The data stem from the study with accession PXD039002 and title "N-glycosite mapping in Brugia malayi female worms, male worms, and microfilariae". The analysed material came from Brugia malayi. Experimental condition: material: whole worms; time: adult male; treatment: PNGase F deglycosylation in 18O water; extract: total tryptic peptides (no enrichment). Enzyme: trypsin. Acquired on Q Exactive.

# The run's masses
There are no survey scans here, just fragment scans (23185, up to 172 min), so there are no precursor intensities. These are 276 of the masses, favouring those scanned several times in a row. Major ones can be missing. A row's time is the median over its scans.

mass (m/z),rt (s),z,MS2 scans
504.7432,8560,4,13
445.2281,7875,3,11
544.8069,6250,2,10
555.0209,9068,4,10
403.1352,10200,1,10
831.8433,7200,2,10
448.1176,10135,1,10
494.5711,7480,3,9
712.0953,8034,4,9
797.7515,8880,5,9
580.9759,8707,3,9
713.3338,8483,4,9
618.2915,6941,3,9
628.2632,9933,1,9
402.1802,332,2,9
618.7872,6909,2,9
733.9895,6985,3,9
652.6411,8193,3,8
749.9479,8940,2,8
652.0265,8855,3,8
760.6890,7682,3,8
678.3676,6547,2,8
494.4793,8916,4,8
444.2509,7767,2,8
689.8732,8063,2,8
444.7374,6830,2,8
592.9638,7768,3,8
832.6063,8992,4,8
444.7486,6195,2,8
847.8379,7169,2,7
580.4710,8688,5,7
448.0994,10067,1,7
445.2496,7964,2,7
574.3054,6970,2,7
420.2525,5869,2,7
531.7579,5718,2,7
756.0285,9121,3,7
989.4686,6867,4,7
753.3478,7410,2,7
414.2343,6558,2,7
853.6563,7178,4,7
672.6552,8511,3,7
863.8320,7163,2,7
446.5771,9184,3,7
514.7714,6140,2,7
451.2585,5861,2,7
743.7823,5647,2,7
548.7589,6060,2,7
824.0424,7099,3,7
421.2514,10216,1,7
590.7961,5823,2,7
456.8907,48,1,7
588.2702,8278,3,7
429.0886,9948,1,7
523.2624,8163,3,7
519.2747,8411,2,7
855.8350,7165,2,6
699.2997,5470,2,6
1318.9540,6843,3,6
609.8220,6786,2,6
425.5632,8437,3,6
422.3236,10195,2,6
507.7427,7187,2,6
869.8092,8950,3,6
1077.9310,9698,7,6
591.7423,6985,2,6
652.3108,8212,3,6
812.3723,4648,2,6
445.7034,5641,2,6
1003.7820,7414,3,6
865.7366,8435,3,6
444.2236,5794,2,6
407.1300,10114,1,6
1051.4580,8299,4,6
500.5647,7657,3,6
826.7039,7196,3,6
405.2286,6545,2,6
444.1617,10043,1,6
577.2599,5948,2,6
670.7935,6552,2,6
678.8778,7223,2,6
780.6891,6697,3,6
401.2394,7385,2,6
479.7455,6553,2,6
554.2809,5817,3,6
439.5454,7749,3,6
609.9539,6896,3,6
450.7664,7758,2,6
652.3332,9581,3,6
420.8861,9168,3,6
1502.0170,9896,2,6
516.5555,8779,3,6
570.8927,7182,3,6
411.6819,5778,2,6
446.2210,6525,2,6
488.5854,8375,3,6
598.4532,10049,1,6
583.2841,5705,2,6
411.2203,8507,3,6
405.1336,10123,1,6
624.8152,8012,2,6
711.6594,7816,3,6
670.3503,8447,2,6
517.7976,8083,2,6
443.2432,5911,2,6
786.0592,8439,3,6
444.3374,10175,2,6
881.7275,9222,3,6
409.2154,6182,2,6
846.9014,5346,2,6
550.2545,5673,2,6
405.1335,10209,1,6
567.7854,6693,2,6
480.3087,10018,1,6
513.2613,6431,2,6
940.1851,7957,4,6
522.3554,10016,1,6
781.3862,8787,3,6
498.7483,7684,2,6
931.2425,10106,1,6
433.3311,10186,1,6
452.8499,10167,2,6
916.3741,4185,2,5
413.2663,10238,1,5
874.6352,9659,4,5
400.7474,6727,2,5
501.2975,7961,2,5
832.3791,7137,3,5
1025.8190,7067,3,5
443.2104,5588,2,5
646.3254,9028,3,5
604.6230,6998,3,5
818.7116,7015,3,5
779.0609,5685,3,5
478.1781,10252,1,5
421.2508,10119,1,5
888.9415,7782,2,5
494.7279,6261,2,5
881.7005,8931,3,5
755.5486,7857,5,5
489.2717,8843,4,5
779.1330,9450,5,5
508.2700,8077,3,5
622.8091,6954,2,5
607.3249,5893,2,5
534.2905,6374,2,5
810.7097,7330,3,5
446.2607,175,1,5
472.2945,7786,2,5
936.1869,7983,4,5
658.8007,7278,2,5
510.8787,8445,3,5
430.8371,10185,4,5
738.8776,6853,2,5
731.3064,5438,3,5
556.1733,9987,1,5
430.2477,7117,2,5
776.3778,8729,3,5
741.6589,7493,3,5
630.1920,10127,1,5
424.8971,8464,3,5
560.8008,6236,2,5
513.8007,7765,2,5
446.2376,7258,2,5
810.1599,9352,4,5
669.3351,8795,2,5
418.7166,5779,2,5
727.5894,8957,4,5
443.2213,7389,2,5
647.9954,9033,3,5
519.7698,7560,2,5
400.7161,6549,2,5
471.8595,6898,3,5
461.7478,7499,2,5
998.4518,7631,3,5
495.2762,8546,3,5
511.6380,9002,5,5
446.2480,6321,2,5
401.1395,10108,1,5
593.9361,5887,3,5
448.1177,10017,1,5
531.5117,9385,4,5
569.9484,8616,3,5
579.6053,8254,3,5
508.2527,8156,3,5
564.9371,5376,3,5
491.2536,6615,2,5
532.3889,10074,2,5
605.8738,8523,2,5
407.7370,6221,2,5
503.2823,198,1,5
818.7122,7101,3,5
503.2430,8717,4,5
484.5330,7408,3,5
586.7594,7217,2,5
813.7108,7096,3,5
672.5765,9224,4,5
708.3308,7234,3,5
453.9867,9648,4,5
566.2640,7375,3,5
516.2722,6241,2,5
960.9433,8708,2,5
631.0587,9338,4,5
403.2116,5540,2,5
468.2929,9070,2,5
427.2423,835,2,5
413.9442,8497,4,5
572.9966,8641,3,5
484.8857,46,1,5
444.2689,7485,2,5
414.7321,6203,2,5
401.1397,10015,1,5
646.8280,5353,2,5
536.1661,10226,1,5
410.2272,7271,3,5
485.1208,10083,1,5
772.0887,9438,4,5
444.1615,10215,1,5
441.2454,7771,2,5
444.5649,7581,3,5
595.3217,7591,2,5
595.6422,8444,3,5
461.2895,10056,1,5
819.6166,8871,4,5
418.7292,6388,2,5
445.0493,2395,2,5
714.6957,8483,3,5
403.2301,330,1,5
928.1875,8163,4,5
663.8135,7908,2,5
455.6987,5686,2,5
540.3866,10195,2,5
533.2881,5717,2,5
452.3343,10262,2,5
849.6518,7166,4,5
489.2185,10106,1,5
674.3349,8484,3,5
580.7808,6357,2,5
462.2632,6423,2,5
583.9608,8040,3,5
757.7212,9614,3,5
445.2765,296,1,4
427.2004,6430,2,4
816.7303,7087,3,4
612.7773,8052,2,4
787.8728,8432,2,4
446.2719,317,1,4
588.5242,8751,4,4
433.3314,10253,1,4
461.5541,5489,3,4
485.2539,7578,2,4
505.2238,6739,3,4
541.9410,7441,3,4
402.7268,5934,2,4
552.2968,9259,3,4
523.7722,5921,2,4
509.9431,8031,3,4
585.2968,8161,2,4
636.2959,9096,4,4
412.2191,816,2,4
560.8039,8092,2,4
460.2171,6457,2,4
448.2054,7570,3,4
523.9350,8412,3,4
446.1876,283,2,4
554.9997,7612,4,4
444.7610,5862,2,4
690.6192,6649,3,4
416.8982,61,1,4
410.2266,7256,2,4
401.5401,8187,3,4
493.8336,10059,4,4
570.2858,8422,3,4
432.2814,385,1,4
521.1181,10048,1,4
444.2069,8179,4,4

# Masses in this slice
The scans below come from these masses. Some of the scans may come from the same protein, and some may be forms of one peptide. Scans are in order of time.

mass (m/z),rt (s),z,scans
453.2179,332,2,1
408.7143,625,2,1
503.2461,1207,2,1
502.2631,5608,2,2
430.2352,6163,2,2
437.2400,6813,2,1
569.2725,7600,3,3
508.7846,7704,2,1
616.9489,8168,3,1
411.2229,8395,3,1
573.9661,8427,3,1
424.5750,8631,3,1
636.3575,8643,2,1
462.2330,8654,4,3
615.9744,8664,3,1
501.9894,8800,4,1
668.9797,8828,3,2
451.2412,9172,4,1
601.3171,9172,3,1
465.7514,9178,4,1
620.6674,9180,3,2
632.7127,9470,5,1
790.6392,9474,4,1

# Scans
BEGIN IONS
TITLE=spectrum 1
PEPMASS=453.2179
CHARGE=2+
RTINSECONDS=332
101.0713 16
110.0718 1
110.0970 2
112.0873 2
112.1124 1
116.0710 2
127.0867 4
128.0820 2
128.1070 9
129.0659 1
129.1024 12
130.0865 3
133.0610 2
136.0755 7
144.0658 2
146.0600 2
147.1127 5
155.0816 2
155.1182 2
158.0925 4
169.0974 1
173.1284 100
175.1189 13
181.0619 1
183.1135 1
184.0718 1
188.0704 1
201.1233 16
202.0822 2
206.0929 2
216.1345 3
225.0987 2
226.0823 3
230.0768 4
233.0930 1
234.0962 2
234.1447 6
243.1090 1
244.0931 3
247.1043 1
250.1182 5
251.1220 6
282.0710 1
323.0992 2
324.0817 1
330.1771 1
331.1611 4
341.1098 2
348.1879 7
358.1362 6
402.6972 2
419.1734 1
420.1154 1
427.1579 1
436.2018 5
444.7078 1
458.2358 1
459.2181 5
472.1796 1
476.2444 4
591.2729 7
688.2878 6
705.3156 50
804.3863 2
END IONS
Match: TVNDQNSK
Estimated confidence: 0.99
Source protein: Major antigen (Bma-lfi-1.2, A0A4E9EQ38)
Peak annotations:
a2 173.1284
y6 705.3156
b2 201.1233
Q immonium 101.0713
y1-H2O 129.1024
y5 591.2729
y3 348.1879
internal-NDQ 358.1362
y2 234.1447
y6-NH3 688.2878
y1 147.1127
y4-NH3 459.2181
y4 476.2444
internal-ND 230.0768
y3-NH3 331.1611
internal-DQ 244.0931
y1-NH3 130.0865
y2-H2O 216.1345
y7++ 402.6972
y7 804.3863
internal-NS 202.0822
y3-H2O 330.1771
b2-H2O 183.1135
internal-NDQN 472.1796
y4-H2O 458.2358
internal-NS-H2O 184.0718
precursor-NH3++ 444.7078
internal-QN 243.1090

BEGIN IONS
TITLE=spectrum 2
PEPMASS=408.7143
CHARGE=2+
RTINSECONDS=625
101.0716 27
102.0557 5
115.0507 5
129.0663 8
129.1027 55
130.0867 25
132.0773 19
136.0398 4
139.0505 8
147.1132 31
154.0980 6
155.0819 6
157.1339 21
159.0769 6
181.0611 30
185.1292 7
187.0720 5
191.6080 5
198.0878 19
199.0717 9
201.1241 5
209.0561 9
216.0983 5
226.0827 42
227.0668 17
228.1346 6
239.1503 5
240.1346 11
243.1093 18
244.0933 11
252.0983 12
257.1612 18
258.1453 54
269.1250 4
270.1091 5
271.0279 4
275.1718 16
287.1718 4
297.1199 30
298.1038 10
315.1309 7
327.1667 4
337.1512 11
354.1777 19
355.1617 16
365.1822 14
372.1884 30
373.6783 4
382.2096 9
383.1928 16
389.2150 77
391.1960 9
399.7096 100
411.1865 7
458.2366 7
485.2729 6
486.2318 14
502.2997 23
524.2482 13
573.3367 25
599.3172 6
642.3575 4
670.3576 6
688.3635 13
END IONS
Match: QDAINQK
Estimated confidence: 0.99
Source protein: Major antigen (Bma-lfi-1.2, A0A4E9EQ38)
Peak annotations:
precursor-H2O++ 399.7096
y3 389.2150
y1-H2O 129.1027
y2-NH3 258.1453
b2-H2O 226.0827
y1 147.1132
b3-H2O 297.1199
y3-NH3 372.1884
a1 101.0716
y5 573.3367
y1-NH3 130.0867
y4 502.2997
internal-AI-CO 157.1339
y2-H2O 257.1612
internal-NQ 243.1093
b2-NH3 227.0668
y2 275.1718
y6 688.3635
b5-H2O 524.2482
b2 244.0933
b3-NH3 298.1038
b3 315.1309
b4-NH3 411.1865
internal-AI 185.1292
internal-IN 228.1346
y4-NH3 485.2729
internal-DA-CO 159.0769
y6-H2O 670.3576
a2 216.0983
internal-DA 187.0720
y5++ 287.1718

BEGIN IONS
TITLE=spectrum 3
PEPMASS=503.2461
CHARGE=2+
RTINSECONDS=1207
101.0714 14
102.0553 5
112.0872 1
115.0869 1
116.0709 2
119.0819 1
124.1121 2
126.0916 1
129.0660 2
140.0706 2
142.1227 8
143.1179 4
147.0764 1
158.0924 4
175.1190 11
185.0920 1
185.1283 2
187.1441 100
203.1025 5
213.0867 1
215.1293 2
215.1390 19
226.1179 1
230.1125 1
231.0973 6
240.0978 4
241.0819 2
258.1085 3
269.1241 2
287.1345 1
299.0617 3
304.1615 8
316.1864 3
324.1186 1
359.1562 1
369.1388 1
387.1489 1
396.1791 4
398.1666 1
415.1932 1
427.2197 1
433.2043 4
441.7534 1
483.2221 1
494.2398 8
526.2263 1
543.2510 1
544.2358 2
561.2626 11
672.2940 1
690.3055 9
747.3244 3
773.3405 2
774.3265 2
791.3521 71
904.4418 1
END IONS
Match: TITEQEER
Estimated confidence: 0.99
Source protein: Major antigen (Bma-lfi-1.2, A0A4E9EQ38)
Peak annotations:
a2 187.1441
y6 791.3521
b2 215.1390
Q immonium 101.0714
y4 561.2626
y1 175.1190
y5 690.3055
y2 304.1615
precursor-H2O++ 494.2398
internal-TE 231.0973
internal-TE-CO 203.1025
E immonium 102.0553
y1-NH3 158.0924
y6++ 396.1791
internal-EQ-H2O 240.0978
y3 433.2043
internal-EQ 258.1085
b3 316.1864
y4-NH3 544.2358
y6-H2O 773.3405
y6-NH3 774.3265
internal-EQE 387.1489
R-NH3 immonium 112.0872
internal-TE-H2O 213.0867
y4-H2O 543.2510
y2-NH3 287.1345
b4-H2O 427.2197
internal-EQ-CO 230.1125
y5-H2O 672.2940
internal-TEQ 359.1562
y3-H2O 415.1932
internal-EQE-H2O 369.1388
y7 904.4418

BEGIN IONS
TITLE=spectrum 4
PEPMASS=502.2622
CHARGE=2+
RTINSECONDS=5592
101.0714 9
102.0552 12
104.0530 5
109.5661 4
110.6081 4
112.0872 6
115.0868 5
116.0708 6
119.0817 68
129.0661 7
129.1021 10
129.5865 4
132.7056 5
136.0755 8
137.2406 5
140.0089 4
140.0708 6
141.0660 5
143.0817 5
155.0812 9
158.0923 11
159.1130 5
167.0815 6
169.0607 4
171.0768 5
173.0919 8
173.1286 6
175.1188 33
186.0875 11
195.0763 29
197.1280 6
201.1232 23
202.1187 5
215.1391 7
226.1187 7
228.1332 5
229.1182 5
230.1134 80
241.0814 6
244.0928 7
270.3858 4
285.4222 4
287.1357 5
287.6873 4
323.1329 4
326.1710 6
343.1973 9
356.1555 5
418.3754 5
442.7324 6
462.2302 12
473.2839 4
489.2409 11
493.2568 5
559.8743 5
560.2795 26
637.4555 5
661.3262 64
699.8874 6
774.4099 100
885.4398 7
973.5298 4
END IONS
Match: TQLTAANER
Estimated confidence: 0.99
Source protein: Major antigen (Bma-lfi-1.2, A0A4E9EQ38)
Peak annotations:
y7 774.4099
b2 230.1134
y6 661.3262
y1 175.1188
y5 560.2795
E immonium 102.0552
internal-AN 186.0875
y4 489.2409
y1-NH3 158.0923
Q immonium 101.0714
internal-TA-H2O 155.0812
b3 343.1973
internal-TA 173.0919
internal-NE 244.0928
y8-NH3 885.4398
internal-LT 215.1391
y8-H2O++ 442.7324
internal-LT-H2O 197.1280
b3-NH3 326.1710
R-NH3 immonium 112.0872
precursor-H2O++ 493.2568
internal-AA 143.0817
internal-AA-CO 115.0868
a2 202.1187
y2-NH3 287.1357

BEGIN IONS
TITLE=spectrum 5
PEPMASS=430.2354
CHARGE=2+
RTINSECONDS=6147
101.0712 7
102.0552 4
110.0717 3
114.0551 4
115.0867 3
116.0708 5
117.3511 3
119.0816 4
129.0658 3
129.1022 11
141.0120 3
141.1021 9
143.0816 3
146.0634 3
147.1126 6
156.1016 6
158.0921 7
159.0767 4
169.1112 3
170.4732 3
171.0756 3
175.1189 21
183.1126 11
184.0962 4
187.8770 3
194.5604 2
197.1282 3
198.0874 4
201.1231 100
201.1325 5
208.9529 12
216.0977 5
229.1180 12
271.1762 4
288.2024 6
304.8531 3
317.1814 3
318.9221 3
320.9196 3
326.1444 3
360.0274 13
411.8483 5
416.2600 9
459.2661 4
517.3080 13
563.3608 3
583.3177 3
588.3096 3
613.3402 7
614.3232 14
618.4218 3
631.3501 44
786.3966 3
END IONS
Match: DLNTQIR
Estimated confidence: 0.98
Source protein: Major antigen (Bma-lfi-1.2, A0A4E9EQ38)
Peak annotations:
a2 201.1231
y5 631.3501
y1 175.1189
y5-NH3 614.3232
y4 517.3080
b2 229.1180
y3 416.2600
Q immonium 101.0712
y5-H2O 613.3402
y1-NH3 158.0921
y2 288.2024
internal-NT 216.0977
internal-NT-H2O 198.0874
y2-NH3 271.1762

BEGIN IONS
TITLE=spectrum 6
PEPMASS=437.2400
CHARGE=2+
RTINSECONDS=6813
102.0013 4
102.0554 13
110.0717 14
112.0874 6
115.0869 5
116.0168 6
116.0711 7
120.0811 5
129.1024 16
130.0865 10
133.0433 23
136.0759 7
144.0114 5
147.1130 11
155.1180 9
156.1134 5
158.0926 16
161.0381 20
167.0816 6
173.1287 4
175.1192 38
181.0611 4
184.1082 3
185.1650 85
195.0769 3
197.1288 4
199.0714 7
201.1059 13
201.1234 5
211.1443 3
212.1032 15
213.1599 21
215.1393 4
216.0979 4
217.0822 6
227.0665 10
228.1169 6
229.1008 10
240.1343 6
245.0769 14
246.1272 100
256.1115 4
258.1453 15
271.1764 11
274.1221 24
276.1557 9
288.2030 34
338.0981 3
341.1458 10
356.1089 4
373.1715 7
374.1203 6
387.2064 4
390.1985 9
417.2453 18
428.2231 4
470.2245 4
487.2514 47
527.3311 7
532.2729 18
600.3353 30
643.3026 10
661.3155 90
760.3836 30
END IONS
Match: LVEDELR
Estimated confidence: 0.90
Source protein: Major antigen (Bma-lfi-1.2, A0A4E9EQ38)
Peak annotations:
y5 661.3155
a2 185.1650
y1 175.1192
y2 288.2030
y6 760.3836
b2 213.1599
y3 417.2453
y4 532.2729
y1-NH3 158.0926
E immonium 102.0554
y2-NH3 271.1764
y5-H2O 643.3026
internal-EDE 374.1203
R-NH3 immonium 112.0874
internal-EDE-H2O 356.1089
Probably mixed in: C[Carbamidomethyl]IIPNEK/2 at m/z 437.23, with y1 147.1130, b2 274.1221, y2 276.1557, b3 387.2064, y3 390.1985, y4 487.2514, y5 600.3353

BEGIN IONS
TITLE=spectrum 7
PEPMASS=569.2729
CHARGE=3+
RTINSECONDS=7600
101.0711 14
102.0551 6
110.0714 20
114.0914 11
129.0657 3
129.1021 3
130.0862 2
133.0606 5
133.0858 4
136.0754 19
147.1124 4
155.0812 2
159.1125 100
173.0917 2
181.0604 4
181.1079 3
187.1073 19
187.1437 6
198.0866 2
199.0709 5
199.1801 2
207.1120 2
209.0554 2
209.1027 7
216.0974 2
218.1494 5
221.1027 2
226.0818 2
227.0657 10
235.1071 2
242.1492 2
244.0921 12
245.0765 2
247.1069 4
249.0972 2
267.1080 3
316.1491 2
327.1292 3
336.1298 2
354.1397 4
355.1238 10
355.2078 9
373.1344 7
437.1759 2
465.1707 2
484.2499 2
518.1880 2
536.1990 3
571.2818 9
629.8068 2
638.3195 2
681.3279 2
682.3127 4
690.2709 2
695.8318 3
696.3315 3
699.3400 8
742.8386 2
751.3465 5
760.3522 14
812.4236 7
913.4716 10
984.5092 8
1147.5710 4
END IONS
Match: SVEDQYATLQSEHAK
Estimated confidence: 0.99
Source protein: Major antigen (Bma-lfi-1.2, A0A4E9EQ38)
Peak annotations:
a2 159.1125
H immonium 110.0714
Y immonium 136.0754
b2 187.1073
y13++ 760.3522
Q immonium 101.0711
internal-DQ 244.0921
y8 913.4716
internal-ED-H2O 227.0657
internal-EDQ-H2O 355.1238
y5 571.2818
y3 355.2078
y6 699.3400
y9 984.5092
internal-HA 209.1027
internal-EDQ 373.1344
y7 812.4236
E immonium 102.0551
y2 218.1494
y13-H2O++ 751.3465
y10 1147.5710
y6-NH3 682.3127
internal-SEH 354.1397
y1 147.1124
y12++ isotope 696.3315
y1-H2O 129.1021
internal-HA-CO 181.1079
y12++ 695.8318
internal-EH 267.1080
internal-EDQY 536.1990
y4 484.2499
y6-H2O 681.3279
y1-NH3 130.0862
y11++ 638.3195
y11-NH3++ 629.8068
internal-EH-H2O 249.0972
internal-ED 245.0765
internal-QS-H2O 198.0866
internal-SEH-H2O 336.1298
internal-AT-H2O 155.0812
internal-YA-CO 207.1120
internal-LQ 242.1492
internal-YA 235.1071
b3 316.1491
internal-AT 173.0917
internal-QS 216.0974

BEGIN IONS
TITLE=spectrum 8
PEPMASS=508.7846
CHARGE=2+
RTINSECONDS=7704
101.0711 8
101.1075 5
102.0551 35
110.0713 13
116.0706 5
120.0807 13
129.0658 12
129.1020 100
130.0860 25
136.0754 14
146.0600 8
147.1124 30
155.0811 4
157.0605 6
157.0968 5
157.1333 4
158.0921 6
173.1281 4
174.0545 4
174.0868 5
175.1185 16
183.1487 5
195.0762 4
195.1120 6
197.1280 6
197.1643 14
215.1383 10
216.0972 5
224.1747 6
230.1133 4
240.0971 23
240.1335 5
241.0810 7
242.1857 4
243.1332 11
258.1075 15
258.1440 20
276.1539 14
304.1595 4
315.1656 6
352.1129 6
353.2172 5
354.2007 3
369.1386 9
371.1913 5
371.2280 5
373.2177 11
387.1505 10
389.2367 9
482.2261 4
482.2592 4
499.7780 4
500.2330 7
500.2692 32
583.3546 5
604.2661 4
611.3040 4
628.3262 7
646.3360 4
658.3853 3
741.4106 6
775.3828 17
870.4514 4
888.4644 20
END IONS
Match: KLEQEIEK
Estimated confidence: 0.99
Source protein: Major antigen (Bma-lfi-1.2, A0A4E9EQ38)
Peak annotations:
y1-H2O 129.1020
E immonium 102.0551
precursor-NH3++ 500.2692
y1 147.1124
y1-NH3 130.0860
y2-H2O 258.1440
y7 888.4644
y6 775.3828
y2 276.1539
internal-EQE 387.1505
y3 389.2367
internal-EQE-H2O 369.1386
Q immonium 101.0711
b5 628.3262
internal-LEQE 500.2330
b6 741.4106
b2-H2O 224.1747
b3 371.2280
b3-H2O 353.2172
a1 101.1075
internal-LEQ 371.1913
y5 646.3360
b2 242.1857
b7 870.4514
b5-NH3 611.3040
precursor-H2O++ 499.7780
b4-NH3 482.2592
b3-NH3 354.2007

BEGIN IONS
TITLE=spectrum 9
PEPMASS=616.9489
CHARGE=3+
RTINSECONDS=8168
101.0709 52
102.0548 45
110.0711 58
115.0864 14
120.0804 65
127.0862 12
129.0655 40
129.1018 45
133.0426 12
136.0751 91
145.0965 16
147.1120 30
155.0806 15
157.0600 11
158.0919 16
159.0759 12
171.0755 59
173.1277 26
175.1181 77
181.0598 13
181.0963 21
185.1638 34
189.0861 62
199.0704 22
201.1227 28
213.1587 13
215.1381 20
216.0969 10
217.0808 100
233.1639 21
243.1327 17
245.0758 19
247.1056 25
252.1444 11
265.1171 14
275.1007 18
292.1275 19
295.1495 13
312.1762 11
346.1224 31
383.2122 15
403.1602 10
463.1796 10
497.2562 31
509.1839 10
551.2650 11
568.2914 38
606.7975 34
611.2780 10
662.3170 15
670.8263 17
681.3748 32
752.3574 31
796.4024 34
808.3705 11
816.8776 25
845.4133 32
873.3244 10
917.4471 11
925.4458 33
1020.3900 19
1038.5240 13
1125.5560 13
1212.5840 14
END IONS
Match: TDEYQSSLEDLANAHR
Estimated confidence: 0.99
Source protein: Major antigen (Bma-lfi-1.2, A0A4E9EQ38)
Peak annotations:
b2 217.0808
Y immonium 136.0751
y1 175.1181
a2 189.0861
H immonium 110.0711
Q immonium 101.0709
E immonium 102.0548
y5 568.2914
y7 796.4024
y11++ 606.7975
y8 925.4458
y6 681.3748
b3 346.1224
y13++ 752.3574
y4 497.2562
internal-SL 201.1227
internal-SL-CO 173.1277
y14++ 816.8776
b2-H2O 199.0704
internal-LE-CO 215.1381
internal-DE 245.0758
internal-YQ 292.1275
y12++ 670.8263
internal-LE 243.1327
y1-NH3 158.0919
y3 383.2122
y12-NH3++ 662.3170
y11 1212.5840
y2-NH3 295.1495
y10 1125.5560
y9 1038.5240
y14-NH3++ 808.3705
y5-NH3 551.2650
y2 312.1762
internal-QS 216.0969
b4 509.1839

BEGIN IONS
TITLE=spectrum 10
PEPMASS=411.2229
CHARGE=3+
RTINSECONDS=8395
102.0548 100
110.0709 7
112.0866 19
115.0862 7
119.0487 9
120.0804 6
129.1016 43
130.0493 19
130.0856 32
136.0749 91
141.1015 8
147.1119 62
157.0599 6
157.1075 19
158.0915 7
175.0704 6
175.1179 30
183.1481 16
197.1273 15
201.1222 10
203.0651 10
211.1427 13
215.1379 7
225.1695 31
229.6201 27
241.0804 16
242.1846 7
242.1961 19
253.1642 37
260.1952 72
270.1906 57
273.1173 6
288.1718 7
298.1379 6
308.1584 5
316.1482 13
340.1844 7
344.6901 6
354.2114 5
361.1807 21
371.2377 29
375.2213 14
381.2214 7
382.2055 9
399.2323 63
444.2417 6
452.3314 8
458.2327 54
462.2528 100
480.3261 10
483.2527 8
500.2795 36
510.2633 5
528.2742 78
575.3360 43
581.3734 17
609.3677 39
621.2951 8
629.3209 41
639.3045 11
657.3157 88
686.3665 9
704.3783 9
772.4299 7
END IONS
Match: RLEEEISDLK
Estimated confidence: 0.99
Source protein: Major antigen (Bma-lfi-1.2, A0A4E9EQ38)
Peak annotations:
E immonium 102.0548
y4 462.2528
b5 657.3157
b4 528.2742
y2 260.1952
b3 399.2323
y1 147.1119
b2 270.1906
y1-H2O 129.1016
y5 575.3360
a5 629.3209
b2-NH3 253.1642
a4 500.2795
y1-NH3 130.0856
a3 371.2377
a2 242.1961
R-NH3 immonium 112.0866
y3 375.2213
internal-ISD 316.1482
b5-H2O 639.3045
internal-IS 201.1222
internal-SD 203.0651
y6 704.3783
b3-NH3 382.2055
y6-H2O 686.3665
b3-H2O 381.2214
y5++ 288.1718
y2-H2O 242.1846
internal-SD-CO 175.0704
internal-ISD-H2O 298.1379
y4-H2O 444.2417
b4-H2O 510.2633
Probably mixed in: IRPLEYPADR/3 at m/z 410.56, with y1 175.1179, y3 361.1807, y4 458.2327, b4 480.3261, b5 609.3677, y5 621.2951, b6 772.4299

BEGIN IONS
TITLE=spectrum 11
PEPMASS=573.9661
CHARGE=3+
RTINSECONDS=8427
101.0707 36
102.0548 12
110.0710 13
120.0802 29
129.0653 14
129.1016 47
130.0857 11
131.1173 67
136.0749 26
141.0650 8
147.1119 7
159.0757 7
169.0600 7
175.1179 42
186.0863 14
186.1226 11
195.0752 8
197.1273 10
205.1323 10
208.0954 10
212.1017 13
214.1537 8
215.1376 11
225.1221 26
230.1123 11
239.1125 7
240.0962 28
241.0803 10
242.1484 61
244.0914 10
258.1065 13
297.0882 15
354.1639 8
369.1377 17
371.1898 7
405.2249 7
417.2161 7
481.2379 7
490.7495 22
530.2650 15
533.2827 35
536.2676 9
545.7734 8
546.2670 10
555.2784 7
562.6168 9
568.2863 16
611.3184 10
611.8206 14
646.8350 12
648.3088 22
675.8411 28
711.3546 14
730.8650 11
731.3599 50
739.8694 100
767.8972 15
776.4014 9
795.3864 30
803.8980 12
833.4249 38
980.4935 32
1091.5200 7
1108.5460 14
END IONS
Match: LQQELQFGKDQMVR
Estimated confidence: 0.99
Source protein: Major antigen (Bma-lfi-1.2, A0A4E9EQ38)
Peak annotations:
y12++ 739.8694
b2 242.1484
y12-NH3++ 731.3599
y1 175.1179
y7 833.4249
Q immonium 101.0707
y4 533.2827
y8 980.4935
y13-NH3++ 795.3864
F immonium 120.0802
y11++ 675.8411
internal-QE-H2O 240.0962
b2-NH3 225.1221
y5 648.3088
y8++ 490.7495
precursor-NH3+++ 568.2863
y9 1108.5460
y10++ isotope 611.8206
internal-QE 258.1065
y13++ 803.8980
E immonium 102.0548
y12-H2O++ 730.8650
internal-QE-CO 230.1123
internal-GK 186.1226
y10++ 611.3184
internal-DQ 244.0914
y9-NH3++ 546.2670
y6 776.4014
y13+++ 536.2676
y9-H2O++ 545.7734
a2 214.1537
internal-QEL 371.1898
y7++ 417.2161
y3 405.2249
y9-NH3 1091.5200
b4-H2O 481.2379

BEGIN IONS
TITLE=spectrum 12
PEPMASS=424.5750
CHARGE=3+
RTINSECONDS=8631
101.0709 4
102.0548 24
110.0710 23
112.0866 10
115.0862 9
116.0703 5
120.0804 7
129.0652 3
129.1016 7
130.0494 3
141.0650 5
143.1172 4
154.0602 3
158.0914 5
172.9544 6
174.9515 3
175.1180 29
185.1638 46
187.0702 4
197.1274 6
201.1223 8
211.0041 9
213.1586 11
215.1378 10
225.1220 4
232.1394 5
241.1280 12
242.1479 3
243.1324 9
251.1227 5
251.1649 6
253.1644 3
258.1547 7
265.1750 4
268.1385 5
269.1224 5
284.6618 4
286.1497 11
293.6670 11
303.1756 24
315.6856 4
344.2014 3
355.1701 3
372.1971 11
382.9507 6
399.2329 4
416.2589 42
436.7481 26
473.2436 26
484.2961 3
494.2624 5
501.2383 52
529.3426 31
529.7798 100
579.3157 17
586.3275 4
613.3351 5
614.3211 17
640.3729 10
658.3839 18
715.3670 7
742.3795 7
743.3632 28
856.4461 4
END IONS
Match: TRNELEILQR
Estimated confidence: 0.99
Source protein: Major antigen (Bma-lfi-1.2, A0A4E9EQ38)
Peak annotations:
b4 501.2383
y3 416.2589
y4 529.3426
y1 175.1180
b6 743.3632
a4 473.2436
E immonium 102.0548
y2 303.1756
y5 658.3839
b5 614.3211
b2-NH3 241.1280
b3 372.1971
y2-NH3 286.1497
R-NH3 immonium 112.0866
internal-EL-CO 215.1378
y5-H2O 640.3729
internal-EL 243.1324
b2 258.1547
a6 715.3670
b4++ 251.1227
y1-NH3 158.0914
Q immonium 101.0709
b7 856.4461
a5 586.3275
internal-EL-H2O 225.1220
y3-NH3 399.2329
y4++ 265.1750
a3 344.2014
internal-LQ 242.1479
b3-NH3 355.1701

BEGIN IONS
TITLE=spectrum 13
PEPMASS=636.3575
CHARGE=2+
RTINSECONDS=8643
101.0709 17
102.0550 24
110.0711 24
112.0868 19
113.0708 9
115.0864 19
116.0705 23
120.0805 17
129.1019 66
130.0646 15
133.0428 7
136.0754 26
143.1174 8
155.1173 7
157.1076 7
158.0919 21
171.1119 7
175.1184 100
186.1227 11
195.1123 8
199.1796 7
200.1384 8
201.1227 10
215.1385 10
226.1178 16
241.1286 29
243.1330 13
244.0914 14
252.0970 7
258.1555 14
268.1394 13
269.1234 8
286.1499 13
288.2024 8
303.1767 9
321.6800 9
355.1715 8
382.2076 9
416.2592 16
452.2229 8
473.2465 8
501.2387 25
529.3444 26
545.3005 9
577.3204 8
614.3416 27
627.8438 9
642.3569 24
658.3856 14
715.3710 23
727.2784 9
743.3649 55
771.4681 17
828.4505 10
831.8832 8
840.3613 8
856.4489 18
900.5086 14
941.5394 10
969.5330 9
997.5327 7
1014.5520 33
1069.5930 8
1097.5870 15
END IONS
Same neutral mass as scan 12, at another charge and at about the same time. Recurring here: that scan's b4, b6, b7, y1, y2, y3, y4 and y5.
Match: TRNELEILQR
Estimated confidence: 0.99
Source protein: Major antigen (Bma-lfi-1.2, A0A4E9EQ38)
Peak annotations:
y1 175.1184
b6 743.3649
y8 1014.5520
b2-NH3 241.1286
y4 529.3444
b4 501.2387
E immonium 102.0550
a6 715.3710
y1-NH3 158.0919
R-NH3 immonium 112.0868
b7 856.4489
Q immonium 101.0709
y6 771.4681
y3 416.2592
b9 1097.5870
y5 658.3856
b2 258.1555
internal-NE 244.0914
y7 900.5086
internal-EL 243.1330
y2-NH3 286.1499
internal-EL-CO 215.1385
a8 941.5394
a7 828.4505
precursor-NH3++ 627.8438
y2 303.1767
b8 969.5330
y9-NH3++ 577.3204
b3-NH3 355.1715
a4 473.2465
a9 1069.5930
y1-H2O 157.1076
y8-NH3 997.5327

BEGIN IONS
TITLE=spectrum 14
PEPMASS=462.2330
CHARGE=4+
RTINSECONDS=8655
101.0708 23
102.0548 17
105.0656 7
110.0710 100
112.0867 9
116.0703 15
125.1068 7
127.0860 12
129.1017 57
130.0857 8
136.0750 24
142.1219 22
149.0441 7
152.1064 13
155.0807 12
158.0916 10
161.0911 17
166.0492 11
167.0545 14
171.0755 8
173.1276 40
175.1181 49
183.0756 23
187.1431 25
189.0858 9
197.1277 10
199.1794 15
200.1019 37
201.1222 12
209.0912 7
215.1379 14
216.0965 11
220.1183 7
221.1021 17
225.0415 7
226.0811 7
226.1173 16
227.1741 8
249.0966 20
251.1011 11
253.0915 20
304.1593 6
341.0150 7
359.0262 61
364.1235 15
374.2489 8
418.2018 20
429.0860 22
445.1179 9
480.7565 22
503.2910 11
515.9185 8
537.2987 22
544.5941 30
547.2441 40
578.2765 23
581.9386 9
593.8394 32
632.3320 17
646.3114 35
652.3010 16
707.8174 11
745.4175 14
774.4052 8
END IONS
Match: LTSLQHDYNKVENER
Estimated confidence: 0.99
Source protein: Major antigen (Bma-lfi-1.2, A0A4E9EQ38)
Peak annotations:
H immonium 110.0710
y1 175.1181
y4 547.2441
y5 646.3114
y13+++ 544.5941
a2 187.1431
Y immonium 136.0750
Q immonium 101.0708
y14+++ 578.2765
y3 418.2018
E immonium 102.0548
y10++ 652.3010
b2 215.1379
y11-NH3++ 707.8174
y1-NH3 158.0916
b2-H2O 197.1277
R-NH3 immonium 112.0867
y6 774.4052
y2 304.1593
Probably mixed in: AQLLSQLEEAKR/3 at m/z 462.60, with b2 200.1019, y3 374.2489, y4 503.2910, y5 632.3320, y6 745.4175

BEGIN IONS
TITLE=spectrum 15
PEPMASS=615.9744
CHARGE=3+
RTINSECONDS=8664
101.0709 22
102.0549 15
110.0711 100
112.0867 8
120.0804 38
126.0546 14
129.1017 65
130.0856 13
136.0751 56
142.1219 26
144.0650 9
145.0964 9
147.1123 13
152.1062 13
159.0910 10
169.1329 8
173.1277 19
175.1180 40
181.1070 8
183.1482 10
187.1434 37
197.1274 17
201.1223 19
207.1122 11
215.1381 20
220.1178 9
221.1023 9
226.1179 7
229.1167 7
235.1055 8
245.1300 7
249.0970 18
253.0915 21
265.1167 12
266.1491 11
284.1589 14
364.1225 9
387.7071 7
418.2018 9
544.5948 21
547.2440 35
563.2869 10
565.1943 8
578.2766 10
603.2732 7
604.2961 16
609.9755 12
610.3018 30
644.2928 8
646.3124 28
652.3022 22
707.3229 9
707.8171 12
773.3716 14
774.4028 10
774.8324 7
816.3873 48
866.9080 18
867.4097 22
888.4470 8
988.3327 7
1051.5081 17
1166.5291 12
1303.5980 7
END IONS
Same neutral mass as scan 14, at another charge and at about the same time. Shared peaks include scan 14's y1, y3, y4, y5, y6, y10++, y13+++ and y14+++.
Match: LTSLQHDYNKVENER
Estimated confidence: 0.99
Source protein: Major antigen (Bma-lfi-1.2, A0A4E9EQ38)
Peak annotations:
H immonium 110.0711
Y immonium 136.0751
y13++ 816.3873
y1 175.1180
a2 187.1434
y4 547.2440
precursor-NH3+++ 610.3018
y5 646.3124
y10++ 652.3022
y14++ isotope 867.4097
Q immonium 101.0709
y13+++ 544.5948
internal-HD 253.0915
b2 215.1381
internal-SL-CO 173.1277
internal-SL 201.1223
y14++ 866.9080
y8 1051.5081
b2-H2O 197.1274
E immonium 102.0549
b3-H2O 284.1589
y9 1166.5291
y4-H2O++ 265.1167
y11-NH3++ 707.8171
y6 774.4028
y14+++ 578.2766
y3 418.2018
y11-H2O++ 707.3229
y7 888.4470
R-NH3 immonium 112.0867
y6++ 387.7071
y10 1303.5980
internal-VE 229.1167

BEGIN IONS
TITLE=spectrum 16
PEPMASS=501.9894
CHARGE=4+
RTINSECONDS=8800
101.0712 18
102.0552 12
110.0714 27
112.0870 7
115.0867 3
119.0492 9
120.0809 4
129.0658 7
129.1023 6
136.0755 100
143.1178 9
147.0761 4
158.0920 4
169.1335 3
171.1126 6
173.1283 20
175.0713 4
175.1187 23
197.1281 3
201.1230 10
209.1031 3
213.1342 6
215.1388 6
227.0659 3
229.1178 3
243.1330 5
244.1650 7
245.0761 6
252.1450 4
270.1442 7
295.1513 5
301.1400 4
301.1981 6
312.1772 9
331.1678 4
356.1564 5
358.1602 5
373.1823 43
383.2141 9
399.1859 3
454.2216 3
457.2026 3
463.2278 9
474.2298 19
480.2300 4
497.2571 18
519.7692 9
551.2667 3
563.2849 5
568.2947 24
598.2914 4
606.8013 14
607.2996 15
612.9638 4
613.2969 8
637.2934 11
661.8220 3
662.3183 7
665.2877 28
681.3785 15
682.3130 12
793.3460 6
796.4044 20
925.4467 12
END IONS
Against scan 9, this peptide measures about 156.10 Da heavier. The peaks in common include that scan's y2, y3, y4, y5, y6, y7, y8 and y11++. Shifted by that mass: that scan's b2 to 373.1823 (b3 here), b4 to 665.2877 (b5 here).
Match: RTDEYQSSLEDLANAHR
Estimated confidence: 0.99
Source protein: Major antigen (Bma-lfi-1.2, A0A4E9EQ38)
Peak annotations:
Y immonium 136.0755
b3 373.1823
b5 665.2877
H immonium 110.0714
y5 568.2947
y1 175.1187
y7 796.4044
internal-SL-CO 173.1283
Q immonium 101.0712
y4 497.2571
y6 681.3785
y11++ isotope 607.2996
y11++ 606.8013
y8 925.4467
E immonium 102.0552
a5 637.2934
internal-SL 201.1230
y9++ 519.7692
y3 383.2141
y2 312.1772
y8++ 463.2278
R-NH3 immonium 112.0870
y12-NH3++ 662.3183
b6 793.3460
internal-DE 245.0761
internal-LE-CO 215.1388
b3-NH3 356.1564
y10++ 563.2849
internal-LE 243.1330
internal-LED 358.1602
y2-NH3 295.1513
internal-SS-CO 147.0761
y1-NH3 158.0920
internal-SS 175.0713
y11-NH3++ 598.2914
y4-NH3 480.2300
internal-DL 229.1178
internal-AH 209.1031
internal-DE-H2O 227.0659
y8-H2O++ 454.2216
y5-NH3 551.2667
y12-H2O++ 661.8220

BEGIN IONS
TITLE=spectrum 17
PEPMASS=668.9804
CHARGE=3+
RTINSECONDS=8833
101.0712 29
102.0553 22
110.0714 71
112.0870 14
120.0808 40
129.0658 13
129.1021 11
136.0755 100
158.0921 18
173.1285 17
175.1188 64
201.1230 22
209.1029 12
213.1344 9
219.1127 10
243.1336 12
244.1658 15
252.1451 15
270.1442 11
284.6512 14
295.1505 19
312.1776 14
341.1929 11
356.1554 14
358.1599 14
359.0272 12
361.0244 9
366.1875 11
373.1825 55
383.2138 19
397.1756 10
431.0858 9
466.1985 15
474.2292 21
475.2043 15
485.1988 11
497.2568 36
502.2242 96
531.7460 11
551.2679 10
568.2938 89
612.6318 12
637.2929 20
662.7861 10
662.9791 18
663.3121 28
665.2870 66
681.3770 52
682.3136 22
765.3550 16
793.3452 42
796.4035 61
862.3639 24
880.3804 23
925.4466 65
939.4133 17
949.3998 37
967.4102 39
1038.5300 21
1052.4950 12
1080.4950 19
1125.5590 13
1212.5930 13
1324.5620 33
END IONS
The same neutral mass as scan 16, at another charge. Recurring here: scan 16's y1, y2, y3, y4, y5, y6, y7 and y8.
Match: RTDEYQSSLEDLANAHR
Estimated confidence: 0.90
Source protein: Major antigen (Bma-lfi-1.2, A0A4E9EQ38)
Peak annotations:
Y immonium 136.0755
b4 502.2242
y5 568.2938
H immonium 110.0714
b5 665.2870
y8 925.4466
y1 175.1188
y7 796.4035
b3 373.1825
y6 681.3770
b6 793.3452
b8 967.4102
b8-H2O 949.3998
y4 497.2568
b11 1324.5620
Q immonium 101.0712
precursor-NH3+++ 663.3121
b7-H2O 862.3639
b7 880.3804
E immonium 102.0553
internal-SL 201.1230
y9 1038.5300
a4 474.2292
a5 637.2929
y2-NH3 295.1505
b9 1080.4950
y3 383.2138
y1-NH3 158.0921
precursor-H2O+++ 662.9791
internal-SL-CO 173.1285
a8 939.4133
a6 765.3550
b8-H2O++ 475.2043
b3-NH3 356.1554
y2 312.1776
R-NH3 immonium 112.0870
y5++ 284.6512
internal-LED 358.1599
y11 1212.5930
y10 1125.5590
internal-AH 209.1029
internal-LE 243.1336
a9 1052.4950
y6++ 341.1929
b4-NH3 485.1988
y3-NH3 366.1875
b9-H2O++ 531.7460
y5-NH3 551.2679
b11++ 662.7861
b6++ 397.1756

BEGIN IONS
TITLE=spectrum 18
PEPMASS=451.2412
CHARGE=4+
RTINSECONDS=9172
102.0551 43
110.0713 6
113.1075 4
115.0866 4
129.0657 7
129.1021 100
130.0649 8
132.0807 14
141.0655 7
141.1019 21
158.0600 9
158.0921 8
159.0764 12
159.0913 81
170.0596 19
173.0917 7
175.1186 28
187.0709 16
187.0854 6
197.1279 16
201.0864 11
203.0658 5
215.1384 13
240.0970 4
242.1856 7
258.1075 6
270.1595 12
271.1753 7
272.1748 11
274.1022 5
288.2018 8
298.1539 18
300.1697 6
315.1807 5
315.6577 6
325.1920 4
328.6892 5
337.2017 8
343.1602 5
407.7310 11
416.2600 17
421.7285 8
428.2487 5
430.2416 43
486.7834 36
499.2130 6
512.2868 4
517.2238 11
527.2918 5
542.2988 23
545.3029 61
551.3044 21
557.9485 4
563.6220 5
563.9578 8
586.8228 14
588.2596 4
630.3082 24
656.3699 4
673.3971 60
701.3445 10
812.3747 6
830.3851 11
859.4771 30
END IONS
Match: LKGESDAEIWKEQIR
Estimated confidence: 0.99
Source protein: Major antigen (Bma-lfi-1.2, A0A4E9EQ38)
Peak annotations:
W immonium 159.0913
y4 545.3029
y5 673.3971
E immonium 102.0551
y6++ 430.2416
y7++ 486.7834
y6 859.4771
y1 175.1186
b6 630.3082
y8-H2O++ 542.2988
b3-H2O++ 141.1019
y8++ 551.3044
y3 416.2600
internal-GE 187.0709
y9++ 586.8228
internal-GE-CO 159.0764
internal-AE 201.0864
internal-IW-CO 272.1748
b8 830.3851
b7 701.3445
y6-NH3++ 421.7285
y1-NH3 158.0921
y5++ 337.2017
y2 288.2018
y14+++ isotope 563.9578
internal-AE-CO 173.0917
b2 242.1856
y2-NH3 271.1753
b6++ 315.6577
internal-IW 300.1697
internal-EQ 258.1075
b8-H2O 812.3747
y5-NH3++ 328.6892
b4 428.2487
y4-H2O 527.2918
internal-SD 203.0658
internal-GES 274.1022
y14+++ 563.6220
internal-WK 315.1807
internal-EQ-H2O 240.0970
y5-NH3 656.3699

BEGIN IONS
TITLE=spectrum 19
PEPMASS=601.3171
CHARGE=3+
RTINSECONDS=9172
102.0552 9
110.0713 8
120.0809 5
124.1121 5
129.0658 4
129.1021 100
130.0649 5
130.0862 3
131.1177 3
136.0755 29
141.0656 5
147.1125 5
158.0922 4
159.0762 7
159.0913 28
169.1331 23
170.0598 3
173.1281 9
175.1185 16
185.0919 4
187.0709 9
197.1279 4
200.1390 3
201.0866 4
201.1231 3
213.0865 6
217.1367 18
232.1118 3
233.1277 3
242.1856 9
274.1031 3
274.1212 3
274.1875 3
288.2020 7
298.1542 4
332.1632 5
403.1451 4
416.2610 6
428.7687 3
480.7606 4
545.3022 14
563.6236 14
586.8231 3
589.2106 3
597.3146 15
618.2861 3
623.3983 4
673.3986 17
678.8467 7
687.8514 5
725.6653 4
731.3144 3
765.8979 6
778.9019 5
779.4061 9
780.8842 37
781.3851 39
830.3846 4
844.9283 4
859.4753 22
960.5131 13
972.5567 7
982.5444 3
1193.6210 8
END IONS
Same neutral mass as scan 18, at another charge and at about the same time. Recurring here: that scan's y1, y2, y3, y4, y5, y6, y9++ and y14+++.
Match: LKGESDAEIWKEQIR
Estimated confidence: 0.99
Source protein: Major antigen (Bma-lfi-1.2, A0A4E9EQ38)
Peak annotations:
y13++ isotope 781.3851
y13++ 780.8842
W immonium 159.0913
y6 859.4753
y5 673.3986
y1 175.1185
y4 545.3022
y14+++ 563.6236
E immonium 102.0552
b2 242.1856
y11-H2O++ 678.8467
y2 288.2020
y7 972.5567
y3 416.2610
y11++ 687.8514
b8 830.3846
y14++ 844.9283
internal-ESDA 403.1451
y1-NH3 158.0922
internal-GES 274.1031
y9++ 586.8231

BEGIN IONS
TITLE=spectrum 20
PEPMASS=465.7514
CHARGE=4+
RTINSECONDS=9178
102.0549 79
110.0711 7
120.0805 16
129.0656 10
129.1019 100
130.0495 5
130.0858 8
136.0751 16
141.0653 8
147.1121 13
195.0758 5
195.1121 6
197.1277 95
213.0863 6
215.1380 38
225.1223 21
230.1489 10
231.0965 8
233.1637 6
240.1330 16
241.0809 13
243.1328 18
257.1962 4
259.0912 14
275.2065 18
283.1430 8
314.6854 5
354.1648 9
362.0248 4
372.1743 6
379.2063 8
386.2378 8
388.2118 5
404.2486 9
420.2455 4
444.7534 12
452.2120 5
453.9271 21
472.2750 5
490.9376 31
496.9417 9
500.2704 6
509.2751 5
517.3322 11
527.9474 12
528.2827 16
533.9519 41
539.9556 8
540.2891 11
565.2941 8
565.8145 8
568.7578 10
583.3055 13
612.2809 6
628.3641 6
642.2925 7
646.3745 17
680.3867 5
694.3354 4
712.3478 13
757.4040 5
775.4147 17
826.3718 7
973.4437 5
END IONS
Match: ELEETKLEIEELEKK
Estimated confidence: 0.99
Source protein: Major antigen (Bma-lfi-1.2, A0A4E9EQ38)
Peak annotations:
y1-H2O 129.1019
a1 102.0549
a2 215.1380
b2-H2O 225.1223
y11+++ 453.9271
y2 275.2065
b2 243.1328
y5 646.3745
y6 775.4147
internal-EE 259.0912
y1 147.1121
internal-EE-H2O 241.0809
b6-H2O 712.3478
y7++ 444.7534
y4 517.3322
y13+++ isotope 540.2891
internal-TK 230.1489
y12+++ 496.9417
b3-H2O 354.1648
y3 404.2486
internal-ET 231.0965
y9++ 565.8145
y1-NH3 130.0858
y3-H2O 386.2378
y6-H2O++ 379.2063
y13+++ 539.9556
internal-ET-H2O 213.0863
y8-H2O++ 500.2704
b3 372.1743
y5-H2O 628.3641
y11++ 680.3867
y8++ 509.2751
y6-H2O 757.4040
y5-H2O++ 314.6854
y6++ 388.2118
internal-ETKL 472.2750
y2-H2O 257.1962
y10+++ 420.2455

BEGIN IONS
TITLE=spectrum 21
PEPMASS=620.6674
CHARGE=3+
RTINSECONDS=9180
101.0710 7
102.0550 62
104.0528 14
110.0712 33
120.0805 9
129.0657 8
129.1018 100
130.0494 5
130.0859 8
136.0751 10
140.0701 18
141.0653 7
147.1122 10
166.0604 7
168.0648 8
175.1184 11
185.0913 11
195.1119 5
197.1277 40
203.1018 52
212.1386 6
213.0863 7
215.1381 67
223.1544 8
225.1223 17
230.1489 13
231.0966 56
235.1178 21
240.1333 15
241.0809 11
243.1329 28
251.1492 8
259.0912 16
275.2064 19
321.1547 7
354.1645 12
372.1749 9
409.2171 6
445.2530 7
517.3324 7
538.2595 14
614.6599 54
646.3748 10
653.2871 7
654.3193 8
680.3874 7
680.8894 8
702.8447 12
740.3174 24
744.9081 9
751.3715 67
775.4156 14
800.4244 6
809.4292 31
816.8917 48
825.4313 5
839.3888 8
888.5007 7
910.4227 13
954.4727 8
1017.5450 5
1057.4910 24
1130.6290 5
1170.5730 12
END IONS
The same neutral mass as scan 20, at another charge and at about the same time. The peaks in common include that scan's b2, b3, y1, y2, y4, y5, y6 and y11++.
Match: ELEETKLEIEELEKK
Estimated confidence: 0.99
Source protein: Major antigen (Bma-lfi-1.2, A0A4E9EQ38)
Peak annotations:
y1-H2O 129.1018
a2 215.1381
a1 102.0550
precursor-H2O+++ 614.6599
y13++ 809.4292
b2 243.1329
y2 275.2064
b2-H2O 225.1223
y6 775.4156
b3-H2O 354.1645
y1 147.1122
y5 646.3748
y12++ 744.9081
b3 372.1749
y1-NH3 130.0859
y11++ isotope 680.8894
b8-H2O 954.4727
y4 517.3324
y7 888.5007
y11++ 680.3874
y13-H2O++ 800.4244
y9 1130.6290
y8 1017.5450
b7-H2O 825.4313
Probably mixed in: TEMPPHLFAVSDEAYR/3 at m/z 621.63, with y1 175.1184, b2 231.0966, y3 409.2171, y4 538.2595, y5 653.2871, y6 740.3174, y7 839.3888, y8 910.4227, y9 1057.4910, y10 1170.5730

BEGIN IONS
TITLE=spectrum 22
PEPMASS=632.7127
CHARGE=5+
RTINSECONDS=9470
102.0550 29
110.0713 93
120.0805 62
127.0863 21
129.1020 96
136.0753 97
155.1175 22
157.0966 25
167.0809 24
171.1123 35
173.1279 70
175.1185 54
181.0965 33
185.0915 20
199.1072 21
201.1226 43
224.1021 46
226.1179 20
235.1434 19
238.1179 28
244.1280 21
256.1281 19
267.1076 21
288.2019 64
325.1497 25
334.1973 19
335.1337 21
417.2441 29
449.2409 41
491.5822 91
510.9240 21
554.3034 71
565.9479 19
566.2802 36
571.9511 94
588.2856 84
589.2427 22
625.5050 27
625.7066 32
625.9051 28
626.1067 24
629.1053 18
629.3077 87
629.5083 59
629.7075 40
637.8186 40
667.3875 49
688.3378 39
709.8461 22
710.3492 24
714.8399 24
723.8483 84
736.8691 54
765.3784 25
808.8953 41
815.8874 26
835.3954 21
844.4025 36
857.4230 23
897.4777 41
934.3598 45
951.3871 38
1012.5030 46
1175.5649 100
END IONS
Match: KDESEETDKISLAPSGPTVYDTEIHEIR
Estimated confidence: 0.99
Source protein: Major antigen (Bma-lfi-1.2, A0A4E9EQ38)
Peak annotations:
Y immonium 136.0753
y15+++ 571.9511
H immonium 110.0713
y12+++ 491.5822
b18+++ 629.3077
b13++ 723.8483
y4 554.3034
internal-IS-CO 173.1279
y2 288.2019
y12++ 736.8691
y1 175.1185
y5 667.3875
y8 1012.5030
b8 934.3598
internal-IS 201.1226
y14++ 808.8953
y7++ 449.2409
y7 897.4777
y10++ 637.8186
b12++ 688.3378
b16++ 844.4025
internal-PT-CO 171.1123
internal-PT-H2O 181.0965
E immonium 102.0550
y3 417.2441
internal-APS-H2O 238.1179
b15++ 815.8874
y13++ 765.3784
internal-PS-CO 157.0966
b13-H2O++ 714.8399
internal-PS-H2O 167.0809
y15++ 857.4230
b5 589.2427
b16-H2O++ 835.3954
b2 244.1280
internal-PT 199.1072
internal-HE 267.1076
internal-PS 185.0915
b2-H2O 226.1179
y5++ 334.1973
internal-APS 256.1281
precursor-H2O^5 629.1053

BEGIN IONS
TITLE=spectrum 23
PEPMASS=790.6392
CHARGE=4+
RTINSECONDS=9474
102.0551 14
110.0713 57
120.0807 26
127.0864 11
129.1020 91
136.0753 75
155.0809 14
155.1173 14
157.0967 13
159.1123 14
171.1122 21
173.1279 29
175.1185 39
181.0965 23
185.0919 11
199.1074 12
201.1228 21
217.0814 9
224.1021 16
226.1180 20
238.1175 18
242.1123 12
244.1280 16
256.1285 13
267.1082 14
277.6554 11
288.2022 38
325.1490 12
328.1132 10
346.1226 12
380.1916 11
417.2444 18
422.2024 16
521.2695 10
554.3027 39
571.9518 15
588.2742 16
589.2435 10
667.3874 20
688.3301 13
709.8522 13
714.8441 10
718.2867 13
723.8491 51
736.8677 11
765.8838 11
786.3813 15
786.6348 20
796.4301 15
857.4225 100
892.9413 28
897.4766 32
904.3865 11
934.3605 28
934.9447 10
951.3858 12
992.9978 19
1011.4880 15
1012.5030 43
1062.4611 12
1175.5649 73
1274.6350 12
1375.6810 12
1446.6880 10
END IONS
Same neutral mass as scan 22, at another charge and at about the same time. The peaks in common include scan 22's y3, y4, y5, y7, y8, y12++, y15++ and y15+++.
Match: KDESEETDKISLAPSGPTVYDTEIHEIR
Estimated confidence: 0.99
Source protein: Major antigen (Bma-lfi-1.2, A0A4E9EQ38)
Peak annotations:
y15++ 857.4225
Y immonium 136.0753
H immonium 110.0713
b13++ 723.8491
y8 1012.5030
y1 175.1185
y4 554.3027
y2 288.2022
y7 897.4766
internal-IS-CO 173.1279
b8 934.3605
internal-PT-H2O 181.0965
internal-IS 201.1228
internal-PT-CO 171.1122
y5 667.3874
precursor-NH3++++ isotope 786.6348
b2-H2O 226.1180
y3 417.2444
internal-APS-H2O 238.1175
internal-PSG-H2O 224.1021
b2 244.1280
b10++ 588.2742
y15+++ 571.9518
y6 796.4301
precursor-NH3++++ 786.3813
E immonium 102.0551
internal-GP 155.0809
internal-HE 267.1082
internal-APS 256.1285
b12++ 688.3301
b6 718.2867
internal-PS-CO 157.0967
internal-ESE 346.1226
b9 1062.4611
internal-PT 199.1074
y10 1274.6350
internal-PSG 242.1123
y12++ 736.8677
internal-GP-CO 127.0864
internal-PS 185.0919
y4++ 277.6554
internal-EIH 380.1916
b13 1446.6880
b5 589.2435
b18-NH3++ 934.9447
internal-ESE-H2O 328.1132
b13-H2O++ 714.8441
internal-ES 217.0814

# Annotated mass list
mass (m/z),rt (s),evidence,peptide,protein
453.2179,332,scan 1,TVNDQNSK,Bma-lfi-1.2
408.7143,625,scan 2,QDAINQK,Bma-lfi-1.2
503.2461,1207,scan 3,TITEQEER,Bma-lfi-1.2
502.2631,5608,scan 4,TQLTAANER,Bma-lfi-1.2
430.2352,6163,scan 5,DLNTQIR,Bma-lfi-1.2
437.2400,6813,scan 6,LVEDELR,Bma-lfi-1.2
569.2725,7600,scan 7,SVEDQYATLQSEHAK,Bma-lfi-1.2
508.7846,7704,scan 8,KLEQEIEK,Bma-lfi-1.2
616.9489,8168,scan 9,TDEYQSSLEDLANAHR,Bma-lfi-1.2
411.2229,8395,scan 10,RLEEEISDLK,Bma-lfi-1.2
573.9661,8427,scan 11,LQQELQFGKDQMVR,Bma-lfi-1.2
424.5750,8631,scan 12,TRNELEILQR,Bma-lfi-1.2
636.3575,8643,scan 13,TRNELEILQR,Bma-lfi-1.2
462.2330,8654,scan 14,LTSLQHDYNKVENER,Bma-lfi-1.2
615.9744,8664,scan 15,LTSLQHDYNKVENER,Bma-lfi-1.2
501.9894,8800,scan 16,RTDEYQSSLEDLANAHR,Bma-lfi-1.2
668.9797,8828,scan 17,RTDEYQSSLEDLANAHR,Bma-lfi-1.2
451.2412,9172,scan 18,LKGESDAEIWKEQIR,Bma-lfi-1.2
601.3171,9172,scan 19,LKGESDAEIWKEQIR,Bma-lfi-1.2
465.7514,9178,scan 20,ELEETKLEIEELEKK,Bma-lfi-1.2
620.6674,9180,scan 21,ELEETKLEIEELEKK,Bma-lfi-1.2
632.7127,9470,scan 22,KDESEETDKISLAPSGPTVYDTEIHEIR,Bma-lfi-1.2
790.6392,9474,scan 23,KDESEETDKISLAPSGPTVYDTEIHEIR,Bma-lfi-1.2

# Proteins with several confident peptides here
- Scans 1, 2, 3, 4, 5, 6, 7, 8, 9, 10, 11, 12, 13, 14, 15, 16, 17, 18, 19, 20, 21, 22 and 23: 17 peptides of Major antigen (Bma-lfi-1.2, A0A4E9EQ38). These scans cover residues 906-935, 942-949, 967-981, 998-1025, 1117-1123, 1205-1213, 1220-1227, 1230-1246, 1265-1289, 1392-1422 and 1456-1470 of its 2163 residues.